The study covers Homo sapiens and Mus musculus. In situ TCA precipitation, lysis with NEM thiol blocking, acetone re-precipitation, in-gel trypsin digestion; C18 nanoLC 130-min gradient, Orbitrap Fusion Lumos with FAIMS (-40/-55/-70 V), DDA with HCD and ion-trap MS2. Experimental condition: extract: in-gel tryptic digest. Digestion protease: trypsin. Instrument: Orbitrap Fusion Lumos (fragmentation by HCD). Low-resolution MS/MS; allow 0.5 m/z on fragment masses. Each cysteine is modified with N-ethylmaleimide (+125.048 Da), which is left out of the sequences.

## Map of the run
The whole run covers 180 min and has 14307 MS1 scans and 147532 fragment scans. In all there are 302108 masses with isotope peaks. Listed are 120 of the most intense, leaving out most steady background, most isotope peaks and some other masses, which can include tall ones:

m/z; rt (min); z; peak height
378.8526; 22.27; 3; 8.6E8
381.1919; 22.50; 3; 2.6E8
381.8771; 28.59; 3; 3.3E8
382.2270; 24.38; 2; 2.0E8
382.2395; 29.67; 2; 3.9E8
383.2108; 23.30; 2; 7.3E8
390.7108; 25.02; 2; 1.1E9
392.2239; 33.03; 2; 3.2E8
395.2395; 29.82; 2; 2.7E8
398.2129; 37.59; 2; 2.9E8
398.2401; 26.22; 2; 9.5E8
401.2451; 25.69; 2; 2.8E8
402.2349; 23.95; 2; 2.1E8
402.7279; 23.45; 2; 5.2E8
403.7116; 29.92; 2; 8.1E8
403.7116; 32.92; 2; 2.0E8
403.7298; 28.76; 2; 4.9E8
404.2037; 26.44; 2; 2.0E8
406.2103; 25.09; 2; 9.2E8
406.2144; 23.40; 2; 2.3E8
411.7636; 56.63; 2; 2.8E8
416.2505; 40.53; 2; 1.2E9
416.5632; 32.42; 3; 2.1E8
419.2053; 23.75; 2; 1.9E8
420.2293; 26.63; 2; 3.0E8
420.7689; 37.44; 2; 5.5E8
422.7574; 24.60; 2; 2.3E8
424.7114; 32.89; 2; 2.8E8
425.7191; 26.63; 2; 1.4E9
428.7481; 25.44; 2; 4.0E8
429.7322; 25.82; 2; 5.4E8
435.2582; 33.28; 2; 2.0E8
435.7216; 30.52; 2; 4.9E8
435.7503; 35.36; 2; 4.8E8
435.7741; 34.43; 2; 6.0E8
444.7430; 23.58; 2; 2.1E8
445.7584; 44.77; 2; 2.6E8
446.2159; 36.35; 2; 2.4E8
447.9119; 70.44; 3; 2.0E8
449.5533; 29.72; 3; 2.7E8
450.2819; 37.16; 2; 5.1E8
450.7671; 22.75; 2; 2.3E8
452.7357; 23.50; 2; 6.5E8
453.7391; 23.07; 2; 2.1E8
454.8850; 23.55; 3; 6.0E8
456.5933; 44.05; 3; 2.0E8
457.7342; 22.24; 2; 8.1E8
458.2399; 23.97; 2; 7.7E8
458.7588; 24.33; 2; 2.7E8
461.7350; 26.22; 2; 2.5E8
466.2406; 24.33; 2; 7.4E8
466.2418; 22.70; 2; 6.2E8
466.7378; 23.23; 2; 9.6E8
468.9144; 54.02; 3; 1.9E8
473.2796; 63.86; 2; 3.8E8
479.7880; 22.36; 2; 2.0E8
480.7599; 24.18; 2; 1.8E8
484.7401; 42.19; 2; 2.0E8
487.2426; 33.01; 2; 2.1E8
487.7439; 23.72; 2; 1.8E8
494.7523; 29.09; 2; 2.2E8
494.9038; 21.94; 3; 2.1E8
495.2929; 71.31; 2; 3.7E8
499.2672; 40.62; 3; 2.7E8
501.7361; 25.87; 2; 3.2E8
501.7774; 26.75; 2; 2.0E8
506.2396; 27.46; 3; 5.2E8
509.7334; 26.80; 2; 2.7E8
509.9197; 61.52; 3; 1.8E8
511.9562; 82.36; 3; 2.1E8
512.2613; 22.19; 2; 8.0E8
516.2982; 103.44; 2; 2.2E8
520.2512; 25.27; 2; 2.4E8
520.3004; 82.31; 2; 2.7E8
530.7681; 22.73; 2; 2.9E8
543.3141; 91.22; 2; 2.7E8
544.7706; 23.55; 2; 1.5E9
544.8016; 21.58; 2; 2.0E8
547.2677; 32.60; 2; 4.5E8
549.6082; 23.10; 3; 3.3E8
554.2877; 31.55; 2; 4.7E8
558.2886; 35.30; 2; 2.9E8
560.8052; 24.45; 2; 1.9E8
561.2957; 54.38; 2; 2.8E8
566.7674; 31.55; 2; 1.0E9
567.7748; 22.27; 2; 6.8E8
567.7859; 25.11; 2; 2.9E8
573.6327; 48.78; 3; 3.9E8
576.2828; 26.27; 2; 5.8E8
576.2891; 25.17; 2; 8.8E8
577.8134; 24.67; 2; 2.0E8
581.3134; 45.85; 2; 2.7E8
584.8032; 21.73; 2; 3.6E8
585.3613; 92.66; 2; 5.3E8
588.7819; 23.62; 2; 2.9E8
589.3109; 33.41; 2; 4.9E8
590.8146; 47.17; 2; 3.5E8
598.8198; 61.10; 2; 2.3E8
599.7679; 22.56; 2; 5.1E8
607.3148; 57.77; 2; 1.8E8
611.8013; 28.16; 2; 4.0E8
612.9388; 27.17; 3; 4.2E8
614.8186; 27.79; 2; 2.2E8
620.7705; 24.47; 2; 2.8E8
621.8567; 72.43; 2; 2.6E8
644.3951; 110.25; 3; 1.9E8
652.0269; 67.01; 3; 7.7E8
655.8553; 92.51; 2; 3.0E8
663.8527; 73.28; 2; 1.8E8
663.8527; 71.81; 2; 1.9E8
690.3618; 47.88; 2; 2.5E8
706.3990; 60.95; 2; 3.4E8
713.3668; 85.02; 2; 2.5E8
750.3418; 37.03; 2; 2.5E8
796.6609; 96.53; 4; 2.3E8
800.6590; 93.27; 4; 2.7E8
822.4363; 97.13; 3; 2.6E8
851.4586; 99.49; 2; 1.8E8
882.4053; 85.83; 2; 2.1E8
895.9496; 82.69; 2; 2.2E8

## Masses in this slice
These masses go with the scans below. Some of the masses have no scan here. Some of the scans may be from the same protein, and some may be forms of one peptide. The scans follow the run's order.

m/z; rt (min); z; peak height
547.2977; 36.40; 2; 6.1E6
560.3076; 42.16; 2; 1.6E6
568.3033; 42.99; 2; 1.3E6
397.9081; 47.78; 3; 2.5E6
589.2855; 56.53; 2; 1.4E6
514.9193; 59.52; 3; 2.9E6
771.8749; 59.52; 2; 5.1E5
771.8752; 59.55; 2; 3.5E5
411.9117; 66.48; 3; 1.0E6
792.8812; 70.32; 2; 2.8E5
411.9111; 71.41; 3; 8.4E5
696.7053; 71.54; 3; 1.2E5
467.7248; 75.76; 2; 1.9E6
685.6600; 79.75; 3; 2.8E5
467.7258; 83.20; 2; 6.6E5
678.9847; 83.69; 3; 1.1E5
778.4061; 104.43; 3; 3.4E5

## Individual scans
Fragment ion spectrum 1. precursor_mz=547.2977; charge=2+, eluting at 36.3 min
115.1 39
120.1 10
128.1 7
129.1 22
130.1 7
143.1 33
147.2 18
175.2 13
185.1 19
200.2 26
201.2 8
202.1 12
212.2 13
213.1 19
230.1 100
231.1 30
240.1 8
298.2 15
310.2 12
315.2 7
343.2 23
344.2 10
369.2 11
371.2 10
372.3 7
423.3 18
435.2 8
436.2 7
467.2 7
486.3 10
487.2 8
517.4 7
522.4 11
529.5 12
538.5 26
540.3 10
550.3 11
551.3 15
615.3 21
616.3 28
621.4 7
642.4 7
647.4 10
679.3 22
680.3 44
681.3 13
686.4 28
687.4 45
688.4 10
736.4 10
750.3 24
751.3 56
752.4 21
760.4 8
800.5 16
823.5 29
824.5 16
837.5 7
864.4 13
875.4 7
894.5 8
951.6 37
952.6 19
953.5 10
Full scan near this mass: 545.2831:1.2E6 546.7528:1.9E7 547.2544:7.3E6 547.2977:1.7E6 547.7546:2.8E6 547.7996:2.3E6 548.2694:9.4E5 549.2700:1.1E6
Explained peaks: y1 +K 147.2, y2 +Y 310.2, y3 +L 423.3, y4 +V 522.4, y5 +V 621.4, y6 +D 736.4, y7 +S 823.5, y8 +A 894.5, y9 +G 951.6, b2 +AA 143.1, b3 +G 200.2, y1-H2O 129.1, a2 115.1, parent-H2O++ 538.5, y7 isotope 824.5, y9 isotope 952.6
Proposed peptide: AAGASDVVLYK
Chance of being right: 0.99

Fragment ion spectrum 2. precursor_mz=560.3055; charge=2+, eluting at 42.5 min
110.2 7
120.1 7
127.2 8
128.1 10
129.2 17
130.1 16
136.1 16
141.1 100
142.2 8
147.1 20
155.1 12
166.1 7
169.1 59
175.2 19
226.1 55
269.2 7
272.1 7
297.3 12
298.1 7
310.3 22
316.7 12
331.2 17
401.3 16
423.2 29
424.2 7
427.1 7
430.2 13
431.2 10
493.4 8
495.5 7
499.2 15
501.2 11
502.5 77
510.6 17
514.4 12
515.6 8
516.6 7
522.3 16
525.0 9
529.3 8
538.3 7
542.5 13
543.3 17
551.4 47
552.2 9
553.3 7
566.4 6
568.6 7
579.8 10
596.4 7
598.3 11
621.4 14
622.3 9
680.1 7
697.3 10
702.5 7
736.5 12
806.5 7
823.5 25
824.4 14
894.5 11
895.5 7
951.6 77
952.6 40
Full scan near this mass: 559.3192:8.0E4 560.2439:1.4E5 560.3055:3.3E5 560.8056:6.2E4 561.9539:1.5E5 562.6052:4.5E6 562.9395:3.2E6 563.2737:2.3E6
Against scan 1, this peptide measures about 26.02 Da heavier. Shared peaks include that scan's y2, y3, y4, y5, y6, y7, y8 and y9. Shifted by that mass: that scan's b2 to 169.1, b3 to 226.1.
Explained peaks: y1 +K 147.1, y2 +Y 310.3, y3 +L 423.2, y4 +V 522.3, y5 +V 621.4, y6 +D 736.5, y7 +S 823.5, y8 +A 894.5, y9 +G 951.6, b2 +[+26.0157]-AA 169.1, b3 +G 226.1, b4 +A 297.3, b6 +SD 499.2, b7 +V 598.3, b8 +V 697.3, y1-H2O 129.2, y7-NH3 806.5, a2 141.1, a4 269.2, parent-H2O++ 551.4, imm(Y) 136.1, y3 isotope 424.2, y7 isotope 824.4, y8 isotope 895.5, y9 isotope 952.6
Proposed peptide: [+26.0157]-AAGASDVVLYK
Chance of being right: 0.85

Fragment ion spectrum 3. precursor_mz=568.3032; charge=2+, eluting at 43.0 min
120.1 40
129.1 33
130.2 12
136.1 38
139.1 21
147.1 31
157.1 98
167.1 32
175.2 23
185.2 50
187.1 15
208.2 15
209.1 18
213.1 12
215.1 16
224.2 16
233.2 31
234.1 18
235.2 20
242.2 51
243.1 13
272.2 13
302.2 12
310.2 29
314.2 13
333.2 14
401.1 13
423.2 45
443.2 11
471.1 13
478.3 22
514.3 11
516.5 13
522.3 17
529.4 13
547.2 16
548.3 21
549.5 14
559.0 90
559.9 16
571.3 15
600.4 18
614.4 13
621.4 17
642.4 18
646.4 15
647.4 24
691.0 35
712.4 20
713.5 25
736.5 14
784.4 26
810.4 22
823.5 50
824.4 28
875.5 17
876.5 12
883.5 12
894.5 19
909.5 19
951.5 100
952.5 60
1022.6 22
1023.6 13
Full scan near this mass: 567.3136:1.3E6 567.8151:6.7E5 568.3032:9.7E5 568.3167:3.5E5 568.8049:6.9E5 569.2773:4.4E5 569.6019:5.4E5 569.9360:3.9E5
Compared with scan 1, this peptide measures about 42.01 Da heavier. Recurring here: scan 1's y2, y3, y4, y5, y6, y7, y8 and y9. Shifted by that mass: that scan's b2 to 185.2, b3 to 242.2.
Explained peaks: y1 +K 147.1, y2 +Y 310.2, y3 +L 423.2, y4 +V 522.3, y5 +V 621.4, y6 +D 736.5, y7 +S 823.5, y8 +A 894.5, y9 +G 951.5, y10 +A 1022.6, b2 +[+42.0106]-AA 185.2, b3 +G 242.2, b7 614.4, b8 +V 713.5, y1-H2O 129.1, b2-H2O 167.1, b3-H2O 224.2, a2 157.1, parent-H2O++ 559.0, imm(Y) 136.1, y7 isotope 824.4, y9 isotope 952.5, y10 isotope 1023.6
Proposed peptide: [+42.0106]-AAGASDVVLYK
Chance of being right: 0.80

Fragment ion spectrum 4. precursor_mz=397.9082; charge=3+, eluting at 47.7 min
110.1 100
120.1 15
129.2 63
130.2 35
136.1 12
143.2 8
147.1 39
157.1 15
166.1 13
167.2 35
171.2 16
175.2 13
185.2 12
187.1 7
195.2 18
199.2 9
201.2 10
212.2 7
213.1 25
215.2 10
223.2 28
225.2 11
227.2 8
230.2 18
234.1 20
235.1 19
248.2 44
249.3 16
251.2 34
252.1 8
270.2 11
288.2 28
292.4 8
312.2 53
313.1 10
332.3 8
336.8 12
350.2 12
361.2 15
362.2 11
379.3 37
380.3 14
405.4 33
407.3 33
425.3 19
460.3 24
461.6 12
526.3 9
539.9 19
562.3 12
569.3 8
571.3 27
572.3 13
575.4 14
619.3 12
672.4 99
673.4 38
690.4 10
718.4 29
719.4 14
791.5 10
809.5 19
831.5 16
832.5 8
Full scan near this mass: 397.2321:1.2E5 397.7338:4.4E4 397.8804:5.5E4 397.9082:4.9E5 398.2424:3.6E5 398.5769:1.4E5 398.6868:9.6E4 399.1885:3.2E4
Explained peaks: y1 +K 147.1, y2 +T 248.2, y3 +I 361.2, y4 +V 460.3, y5 +D 575.4, y5++ 288.2, y6 +P 672.4, y6++ 336.8, y7 +H 809.5, y7++ 405.4, y10++ +GVL 539.9, b2 +LG 171.2, b3 +V 270.2, b8 831.5, y1-H2O 129.2, y2-H2O 230.2, b8-H2O++ 407.3, a2 143.2, imm(H) 110.1, y6 isotope 673.4, b8 isotope 832.5
Proposed peptide: LGVLHPDVITK
Chance of being right: 0.99

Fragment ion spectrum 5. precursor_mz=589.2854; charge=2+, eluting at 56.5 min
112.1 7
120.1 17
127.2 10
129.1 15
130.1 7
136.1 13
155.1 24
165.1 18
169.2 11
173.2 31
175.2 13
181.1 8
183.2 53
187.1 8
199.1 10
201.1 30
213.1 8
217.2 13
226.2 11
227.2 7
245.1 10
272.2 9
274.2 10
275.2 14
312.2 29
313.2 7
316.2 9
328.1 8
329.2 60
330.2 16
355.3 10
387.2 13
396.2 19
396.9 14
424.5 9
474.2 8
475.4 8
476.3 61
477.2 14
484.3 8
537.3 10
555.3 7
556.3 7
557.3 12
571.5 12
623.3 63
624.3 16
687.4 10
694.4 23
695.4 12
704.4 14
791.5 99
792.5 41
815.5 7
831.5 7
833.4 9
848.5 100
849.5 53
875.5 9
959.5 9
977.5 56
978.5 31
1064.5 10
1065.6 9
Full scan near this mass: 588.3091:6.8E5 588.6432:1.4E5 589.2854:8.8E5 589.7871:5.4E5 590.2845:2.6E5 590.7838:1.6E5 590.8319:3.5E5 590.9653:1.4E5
Explained peaks: y1 +R 175.2, y3 +PG 329.2, y4 +F 476.3, y5 +F 623.3, y6 +A 694.4, y7 +P 791.5, y7++ 396.2, y8 +G 848.5, y9 +E 977.5, y10 +S 1064.5, b2 +[+42.0106]-AS 201.1, b3 +E 330.2, b4 +G 387.2, b5 +P 484.3, b6 +A 555.3, y9-H2O 959.5, b2-H2O 183.2, b6-H2O 537.3, a2 173.2, b3-H2O or y3-NH3 312.2, imm(F) 120.1, y4 isotope 477.2, y5 isotope 624.3, y6 isotope 695.4, y7 isotope 792.5, y9 isotope 978.5
Proposed peptide: [+42.0106]-ASEGPAFFPGR
Chance of being right: 0.85

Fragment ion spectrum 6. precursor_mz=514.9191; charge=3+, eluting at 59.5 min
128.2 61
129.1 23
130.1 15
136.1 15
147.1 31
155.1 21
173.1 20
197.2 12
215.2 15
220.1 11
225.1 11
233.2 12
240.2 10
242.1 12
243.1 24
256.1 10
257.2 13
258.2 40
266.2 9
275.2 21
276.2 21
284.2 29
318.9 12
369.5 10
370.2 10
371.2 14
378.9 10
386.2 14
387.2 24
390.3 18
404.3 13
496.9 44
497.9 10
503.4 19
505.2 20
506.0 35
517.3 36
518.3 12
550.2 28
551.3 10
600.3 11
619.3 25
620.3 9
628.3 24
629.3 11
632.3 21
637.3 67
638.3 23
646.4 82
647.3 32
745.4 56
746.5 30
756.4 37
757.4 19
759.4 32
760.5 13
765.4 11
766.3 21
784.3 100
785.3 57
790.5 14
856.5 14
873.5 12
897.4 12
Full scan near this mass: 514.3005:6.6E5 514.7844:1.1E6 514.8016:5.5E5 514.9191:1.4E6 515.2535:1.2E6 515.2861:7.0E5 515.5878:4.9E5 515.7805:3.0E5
Explained peaks: y1 +K 147.1, y2 +E 276.2, y3 +Q 404.3, y4 +L 517.3, y5 +E 646.4, y6 +I 759.4, b4 550.2, b5 +S 637.3, b6 +F 784.3, b7 +I 897.4, y2-H2O 258.2, y3-H2O 386.2, y3-NH3 387.2, y5-H2O 628.3, b6-H2O 766.3, imm(Y) 136.1, y4 isotope 518.3, b4 isotope 551.3, b5 isotope 638.3, y5 isotope 647.3, y6 isotope 760.5, b6 isotope 785.3
Proposed peptide: DRYDSFIELQEK
Chance of being right: 0.99

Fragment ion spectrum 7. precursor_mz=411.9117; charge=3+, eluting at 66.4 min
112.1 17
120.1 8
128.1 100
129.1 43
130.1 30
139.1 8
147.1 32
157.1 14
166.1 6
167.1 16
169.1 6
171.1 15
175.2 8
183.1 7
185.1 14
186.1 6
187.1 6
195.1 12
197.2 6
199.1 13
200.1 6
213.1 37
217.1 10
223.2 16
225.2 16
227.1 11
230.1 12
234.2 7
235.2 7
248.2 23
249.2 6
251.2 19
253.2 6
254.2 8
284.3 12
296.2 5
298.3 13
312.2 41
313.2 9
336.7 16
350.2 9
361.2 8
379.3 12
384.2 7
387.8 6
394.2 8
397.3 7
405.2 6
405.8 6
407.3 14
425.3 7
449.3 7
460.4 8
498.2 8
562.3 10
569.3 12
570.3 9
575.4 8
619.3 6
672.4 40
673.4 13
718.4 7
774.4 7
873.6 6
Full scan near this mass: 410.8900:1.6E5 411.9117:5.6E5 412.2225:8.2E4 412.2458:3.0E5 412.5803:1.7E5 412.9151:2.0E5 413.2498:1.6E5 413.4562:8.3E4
Against scan 4, the neutral mass is about 42.01 Da heavier. Shared peaks include scan 4's y1, y2, y3, y4, y5, y6, y6++ and y7++. Shifted by that mass: scan 4's b2 to 213.1, b3 to 312.2, b8 to 873.6.
Explained peaks: y1 +K 147.1, y2 +T 248.2, y3 +I 361.2, y4 +V 460.4, y5 +D 575.4, y6 +P 672.4, y6++ 336.7, y7++ +H 405.2, b2 +[+42.0106]-LG 213.1, b3 +V 312.2, b4 +L 425.3, b5 +H 562.3, b7 +PD 774.4, b7++ 387.8, b8 +V 873.6, y2-H2O 230.1, b2-H2O 195.1, b4-H2O 407.3, a1 128.1, a2 185.1, a3 284.3, y6 isotope 673.4
Proposed peptide: [+42.0106]-LGVLHPDVITK
Chance of being right: 0.85

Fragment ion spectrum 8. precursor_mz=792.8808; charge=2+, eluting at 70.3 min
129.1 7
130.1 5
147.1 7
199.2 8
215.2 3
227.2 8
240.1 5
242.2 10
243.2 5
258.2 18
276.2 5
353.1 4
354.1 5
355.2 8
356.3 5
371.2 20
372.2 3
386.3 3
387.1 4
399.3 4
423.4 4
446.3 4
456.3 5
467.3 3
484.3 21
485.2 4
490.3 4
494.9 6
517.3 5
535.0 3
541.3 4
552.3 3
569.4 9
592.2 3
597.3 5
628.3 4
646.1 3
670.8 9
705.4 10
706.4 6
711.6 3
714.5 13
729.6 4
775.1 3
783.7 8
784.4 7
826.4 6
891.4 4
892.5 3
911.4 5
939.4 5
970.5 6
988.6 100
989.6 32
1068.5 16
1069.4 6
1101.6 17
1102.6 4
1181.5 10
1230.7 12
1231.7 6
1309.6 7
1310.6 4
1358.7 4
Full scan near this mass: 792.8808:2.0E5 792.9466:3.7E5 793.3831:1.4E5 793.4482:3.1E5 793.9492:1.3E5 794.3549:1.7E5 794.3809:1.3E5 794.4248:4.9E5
Against scan 6, the neutral mass is about 42.01 Da heavier. The peaks in common include scan 6's y1, y2 and y4. Shifted by that mass: scan 6's b4 to 592.2, b6 to 826.4, b7 to 939.4.
Explained peaks: y1 +K 147.1, y2 +E 276.2, y4 +LQ 517.3, y11++ 714.5, b4 592.2, b6 +SF 826.4, b7 +I 939.4, b8 +E 1068.5, b9 +L 1181.5, b10 +Q 1309.6, y1-H2O 129.1, y2-H2O 258.2, y3-H2O 386.3, y3-NH3 387.1, y5-H2O 628.3, y6-H2O++ 371.2, y11-H2O++ 705.4, a7 911.4, b8 isotope 1069.4, b10 isotope 1310.6
Proposed peptide: [+42.0106]-DRYDSFIELQEK
Chance of being right: 0.60

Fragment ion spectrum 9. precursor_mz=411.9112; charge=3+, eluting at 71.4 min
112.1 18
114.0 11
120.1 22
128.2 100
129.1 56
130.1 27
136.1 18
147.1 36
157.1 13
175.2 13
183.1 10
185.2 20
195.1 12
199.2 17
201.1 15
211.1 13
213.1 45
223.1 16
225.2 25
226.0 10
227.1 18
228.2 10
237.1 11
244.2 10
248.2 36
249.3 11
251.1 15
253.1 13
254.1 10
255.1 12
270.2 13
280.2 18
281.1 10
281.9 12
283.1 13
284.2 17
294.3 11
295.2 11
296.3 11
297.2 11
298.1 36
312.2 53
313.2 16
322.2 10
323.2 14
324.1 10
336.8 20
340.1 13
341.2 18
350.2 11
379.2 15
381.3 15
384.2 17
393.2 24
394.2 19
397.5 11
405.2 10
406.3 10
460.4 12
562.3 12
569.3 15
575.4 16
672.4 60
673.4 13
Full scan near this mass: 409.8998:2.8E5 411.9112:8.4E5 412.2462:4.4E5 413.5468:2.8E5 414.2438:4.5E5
Same precursor as scan 7, but 5 min later. The peaks in common include that scan's b5, y1, y2, y4, y5, y6, y6++ and y7++.
Explained peaks: y1 +K 147.1, y2 +T 248.2, y4 +VI 460.4, y5 +D 575.4, y6 +P 672.4, y6++ 336.8, y7++ +H 405.2, b2 +[+42.0106]-LG 213.1, b3 +V 312.2, b5 +LH 562.3, b5++ 281.9, b2-H2O 195.1, a1 128.2, a3 284.2, y6 isotope 673.4
Proposed peptide: [+42.0106]-LGVLHPDVITK
Chance of being right: 0.85

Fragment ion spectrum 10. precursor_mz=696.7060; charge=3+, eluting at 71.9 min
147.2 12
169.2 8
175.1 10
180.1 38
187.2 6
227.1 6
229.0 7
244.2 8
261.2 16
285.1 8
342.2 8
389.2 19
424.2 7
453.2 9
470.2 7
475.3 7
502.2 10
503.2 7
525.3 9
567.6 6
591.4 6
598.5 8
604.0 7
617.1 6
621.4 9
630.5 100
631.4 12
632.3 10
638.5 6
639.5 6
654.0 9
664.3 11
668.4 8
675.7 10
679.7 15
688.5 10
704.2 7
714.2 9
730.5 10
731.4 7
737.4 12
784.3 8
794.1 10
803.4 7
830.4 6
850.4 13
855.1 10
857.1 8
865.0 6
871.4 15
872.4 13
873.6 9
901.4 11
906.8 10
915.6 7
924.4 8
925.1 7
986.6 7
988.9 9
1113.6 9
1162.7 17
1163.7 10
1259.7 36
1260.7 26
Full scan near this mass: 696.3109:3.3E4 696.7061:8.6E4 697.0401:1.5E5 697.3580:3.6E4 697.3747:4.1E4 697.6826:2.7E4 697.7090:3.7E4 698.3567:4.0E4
Explained peaks: y1 +K 147.2, y3++ +VI 180.1, y11 1162.7, y12 +P 1259.7, y12++ 630.5, y13++ +V 679.7, y14++ +D 737.4, y15++ +L 794.1, y16++ +L 850.4, b2 +IM[+15.9949] 261.2, b3 +Q 389.2, b4 +L 502.2, b6 +LD 730.5, y3-NH3 342.2, y12-H2O++ 621.4, b12-H2O++ 654.0, y11 isotope 1163.7, y12 isotope 1260.7
Proposed peptide: IM[+15.9949]QLLDVPPGEDKGGYVIK
Chance of being right: 0.99

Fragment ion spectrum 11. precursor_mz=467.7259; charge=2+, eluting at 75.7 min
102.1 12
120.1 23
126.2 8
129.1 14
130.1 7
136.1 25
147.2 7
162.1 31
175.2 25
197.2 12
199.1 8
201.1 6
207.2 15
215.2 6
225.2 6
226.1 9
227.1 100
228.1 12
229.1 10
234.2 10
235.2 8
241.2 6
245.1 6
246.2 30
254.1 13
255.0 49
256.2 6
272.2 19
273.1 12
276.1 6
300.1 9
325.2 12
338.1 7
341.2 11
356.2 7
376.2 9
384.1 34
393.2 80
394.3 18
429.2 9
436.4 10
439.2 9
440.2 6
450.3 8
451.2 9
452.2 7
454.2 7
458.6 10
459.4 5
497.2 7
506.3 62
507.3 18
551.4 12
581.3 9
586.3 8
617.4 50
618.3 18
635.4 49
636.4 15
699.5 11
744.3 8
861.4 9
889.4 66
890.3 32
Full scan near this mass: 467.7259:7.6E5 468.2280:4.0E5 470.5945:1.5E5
Explained peaks: y1 +R 175.2, y2 +A 246.2, y3 +F 393.2, y4 +I 506.3, y5 +E 635.4, b2 +CA 300.1, b3 +E 429.2, y3-NH3 376.2, a1 201.1, a2 272.2, imm(F) 120.1, y3 isotope 394.3, y4 isotope 507.3, y5 isotope 636.4
Proposed peptide: CAEIFAR
Chance of being right: 0.99

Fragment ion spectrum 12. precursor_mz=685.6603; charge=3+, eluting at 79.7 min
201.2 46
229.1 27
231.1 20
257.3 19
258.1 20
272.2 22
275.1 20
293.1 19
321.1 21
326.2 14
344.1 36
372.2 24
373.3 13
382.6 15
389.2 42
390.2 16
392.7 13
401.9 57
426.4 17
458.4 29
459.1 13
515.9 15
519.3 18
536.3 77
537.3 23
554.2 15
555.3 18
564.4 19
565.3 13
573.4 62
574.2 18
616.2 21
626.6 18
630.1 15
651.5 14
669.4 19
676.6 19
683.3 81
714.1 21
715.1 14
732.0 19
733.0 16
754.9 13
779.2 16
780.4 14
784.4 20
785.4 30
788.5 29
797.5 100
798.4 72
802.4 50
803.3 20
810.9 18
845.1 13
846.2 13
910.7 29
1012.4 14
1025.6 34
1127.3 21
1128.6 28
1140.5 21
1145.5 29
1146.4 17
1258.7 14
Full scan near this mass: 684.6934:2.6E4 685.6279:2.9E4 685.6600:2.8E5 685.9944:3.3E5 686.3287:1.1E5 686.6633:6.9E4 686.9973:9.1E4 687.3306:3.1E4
Explained peaks: y2 +QK 275.1, y3 +N 389.2, y4 +F 536.3, y5 +F 683.3, y6 +N 797.5, y8 +DL 1025.6, y9 +D 1140.5, b7 802.4, b7++ 401.9, b9++ +LD 515.9, b10 +D 1145.5, b10++ 573.4, b11 +L 1258.7, b11++ 630.1, y2-NH3 258.1, y3-NH3 372.2, b5-NH3 555.3, b6-H2O 669.4, b7-H2O 784.4, b10-H2O++ 564.4, b6++ or b9+++ 344.1, b8++ or b12+++ 458.4, b7-NH3 or y13++ 785.4, y3 isotope 390.2, y4 isotope 537.3, b7 isotope 803.3, b10 isotope 1146.4
Proposed peptide: [+42.0106]-KKDASDDLDDLNFFNQK
Chance of being right: 0.75
Other candidates: KK[+42.0106]DASDDLDDLNFFNQK [0.05]; K[+42.0106]KDASDDLDDLNFFNQK [0.05]
Localization is not certain.

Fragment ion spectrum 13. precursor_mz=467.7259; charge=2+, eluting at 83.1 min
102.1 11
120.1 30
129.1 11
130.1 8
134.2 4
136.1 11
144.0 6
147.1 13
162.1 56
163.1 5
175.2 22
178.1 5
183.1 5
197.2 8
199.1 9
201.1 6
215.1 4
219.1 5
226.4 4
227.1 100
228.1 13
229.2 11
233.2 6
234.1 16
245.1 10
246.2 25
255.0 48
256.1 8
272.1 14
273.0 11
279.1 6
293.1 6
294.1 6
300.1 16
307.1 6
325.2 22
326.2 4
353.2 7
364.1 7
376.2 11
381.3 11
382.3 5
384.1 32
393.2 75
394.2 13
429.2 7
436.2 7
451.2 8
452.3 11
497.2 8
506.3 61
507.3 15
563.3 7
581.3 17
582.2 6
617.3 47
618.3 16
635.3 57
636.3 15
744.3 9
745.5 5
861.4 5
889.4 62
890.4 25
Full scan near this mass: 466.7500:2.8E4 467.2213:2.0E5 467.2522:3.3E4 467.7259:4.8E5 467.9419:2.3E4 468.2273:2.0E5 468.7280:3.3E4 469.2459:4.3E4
Same precursor as scan 11, but 7 min later. Shared peaks include scan 11's b2, b3, y1, y2, y3, y4 and y5.
Explained peaks: y1 +R 175.2, y2 +A 246.2, y3 +F 393.2, y4 +I 506.3, y5 +E 635.3, b2 +CA 300.1, b3 +E 429.2, y3-NH3 376.2, a1 201.1, a2 272.1, imm(F) 120.1, y3 isotope 394.2, y4 isotope 507.3, y5 isotope 636.3
Proposed peptide: CAEIFAR
Chance of being right: 0.98

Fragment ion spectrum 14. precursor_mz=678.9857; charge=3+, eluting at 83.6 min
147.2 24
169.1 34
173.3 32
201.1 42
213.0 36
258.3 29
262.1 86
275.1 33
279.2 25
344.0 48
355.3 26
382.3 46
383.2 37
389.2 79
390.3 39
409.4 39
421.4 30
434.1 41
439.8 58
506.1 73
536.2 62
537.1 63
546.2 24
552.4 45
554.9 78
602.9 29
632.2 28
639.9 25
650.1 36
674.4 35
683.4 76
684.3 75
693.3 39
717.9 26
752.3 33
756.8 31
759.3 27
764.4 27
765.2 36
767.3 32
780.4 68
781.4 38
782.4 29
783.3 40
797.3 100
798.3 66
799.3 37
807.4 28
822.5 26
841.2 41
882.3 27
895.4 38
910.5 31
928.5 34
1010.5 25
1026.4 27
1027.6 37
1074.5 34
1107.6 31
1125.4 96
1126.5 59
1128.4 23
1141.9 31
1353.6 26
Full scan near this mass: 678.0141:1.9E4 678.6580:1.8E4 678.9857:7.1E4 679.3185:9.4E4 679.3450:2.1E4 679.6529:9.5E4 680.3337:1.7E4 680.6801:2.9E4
Explained peaks: -
Proposed peptide: unidentified

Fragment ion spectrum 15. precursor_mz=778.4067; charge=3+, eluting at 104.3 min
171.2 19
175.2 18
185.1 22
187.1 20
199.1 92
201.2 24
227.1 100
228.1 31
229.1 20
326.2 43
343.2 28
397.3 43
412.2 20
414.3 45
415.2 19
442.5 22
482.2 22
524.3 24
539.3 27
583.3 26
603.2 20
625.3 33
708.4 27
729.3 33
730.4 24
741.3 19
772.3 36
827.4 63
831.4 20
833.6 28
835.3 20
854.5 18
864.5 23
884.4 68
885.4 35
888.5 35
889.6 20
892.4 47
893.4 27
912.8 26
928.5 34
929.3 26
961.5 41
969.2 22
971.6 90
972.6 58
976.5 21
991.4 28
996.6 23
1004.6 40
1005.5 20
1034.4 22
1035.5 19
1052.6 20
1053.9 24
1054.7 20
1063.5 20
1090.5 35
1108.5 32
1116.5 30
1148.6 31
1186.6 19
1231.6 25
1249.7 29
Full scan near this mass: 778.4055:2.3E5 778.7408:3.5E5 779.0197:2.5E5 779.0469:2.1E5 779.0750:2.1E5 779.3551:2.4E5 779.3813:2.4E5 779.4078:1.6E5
Explained peaks: y4 482.2, y5 +T 583.3, y6 +F 730.4, y7 +P 827.4, y7++ 414.3, y8 +G 884.4, y9 +S 971.6, y15++ 833.6, y17++ +GT 912.8, y18++ +I 969.2, y19++ +A 1004.6, y20++ +V 1053.9, b2 +[+42.0106]-AL 227.1, b3 +V 326.2, b4 +A 397.3, b11 1148.6, b12 +T 1249.7, b12++ 625.3, y2-NH3 201.2, b12-H2O 1231.6, a2 199.1, a6 539.3, parent-H2O+++ 772.3, y8 isotope 885.4, y9 isotope 972.6
Proposed peptide: [+42.0106]-ALVAIGTHDLDTLSGPFTYTAK
Chance of being right: 0.80

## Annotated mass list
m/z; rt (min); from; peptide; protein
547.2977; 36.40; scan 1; AAGASDVVLYK; FARSB
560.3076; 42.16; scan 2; [+26.0157]-AAGASDVVLYK; FARSB
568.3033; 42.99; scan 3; [+42.0106]-AAGASDVVLYK (uncertain); FARSB, if the peptide is right
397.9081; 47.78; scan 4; LGVLHPDVITK; FARSB
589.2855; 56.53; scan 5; [+42.0106]-ASEGPAFFPGR; FARSB
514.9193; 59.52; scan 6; DRYDSFIELQEK; FARSB
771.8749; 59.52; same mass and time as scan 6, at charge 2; DRYDSFIELQEK; FARSB
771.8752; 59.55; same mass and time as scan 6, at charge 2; DRYDSFIELQEK; FARSB
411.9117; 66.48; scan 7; [+42.0106]-LGVLHPDVITK; FARSB
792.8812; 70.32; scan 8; [+42.0106]-DRYDSFIELQEK (uncertain); FARSB, if the peptide is right
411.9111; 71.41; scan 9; [+42.0106]-LGVLHPDVITK; FARSB
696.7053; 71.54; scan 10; IM[+15.9949]QLLDVPPGEDKGGYVIK; FARSB
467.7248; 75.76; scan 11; CAEIFAR; FARSB
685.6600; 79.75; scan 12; [+42.0106]-KKDASDDLDDLNFFNQK (site uncertain); EIF2S2
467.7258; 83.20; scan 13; CAEIFAR; FARSB
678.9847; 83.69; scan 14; unknown; -
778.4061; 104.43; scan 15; [+42.0106]-ALVAIGTHDLDTLSGPFTYTAK (uncertain); FARSB, if the peptide is right

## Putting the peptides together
- Scans 1, 2, 4, 5, 6, 7, 9, 10, 11 and 13: 6 peptides of Phenylalanine--tRNA ligase beta subunit (FARSB, Q9NSD9, Homo sapiens). These scans cover residues 54-64, 134-145, 518-554 and 561-571 of its 589 residues. Scans 3, 8 and 15 may belong here too.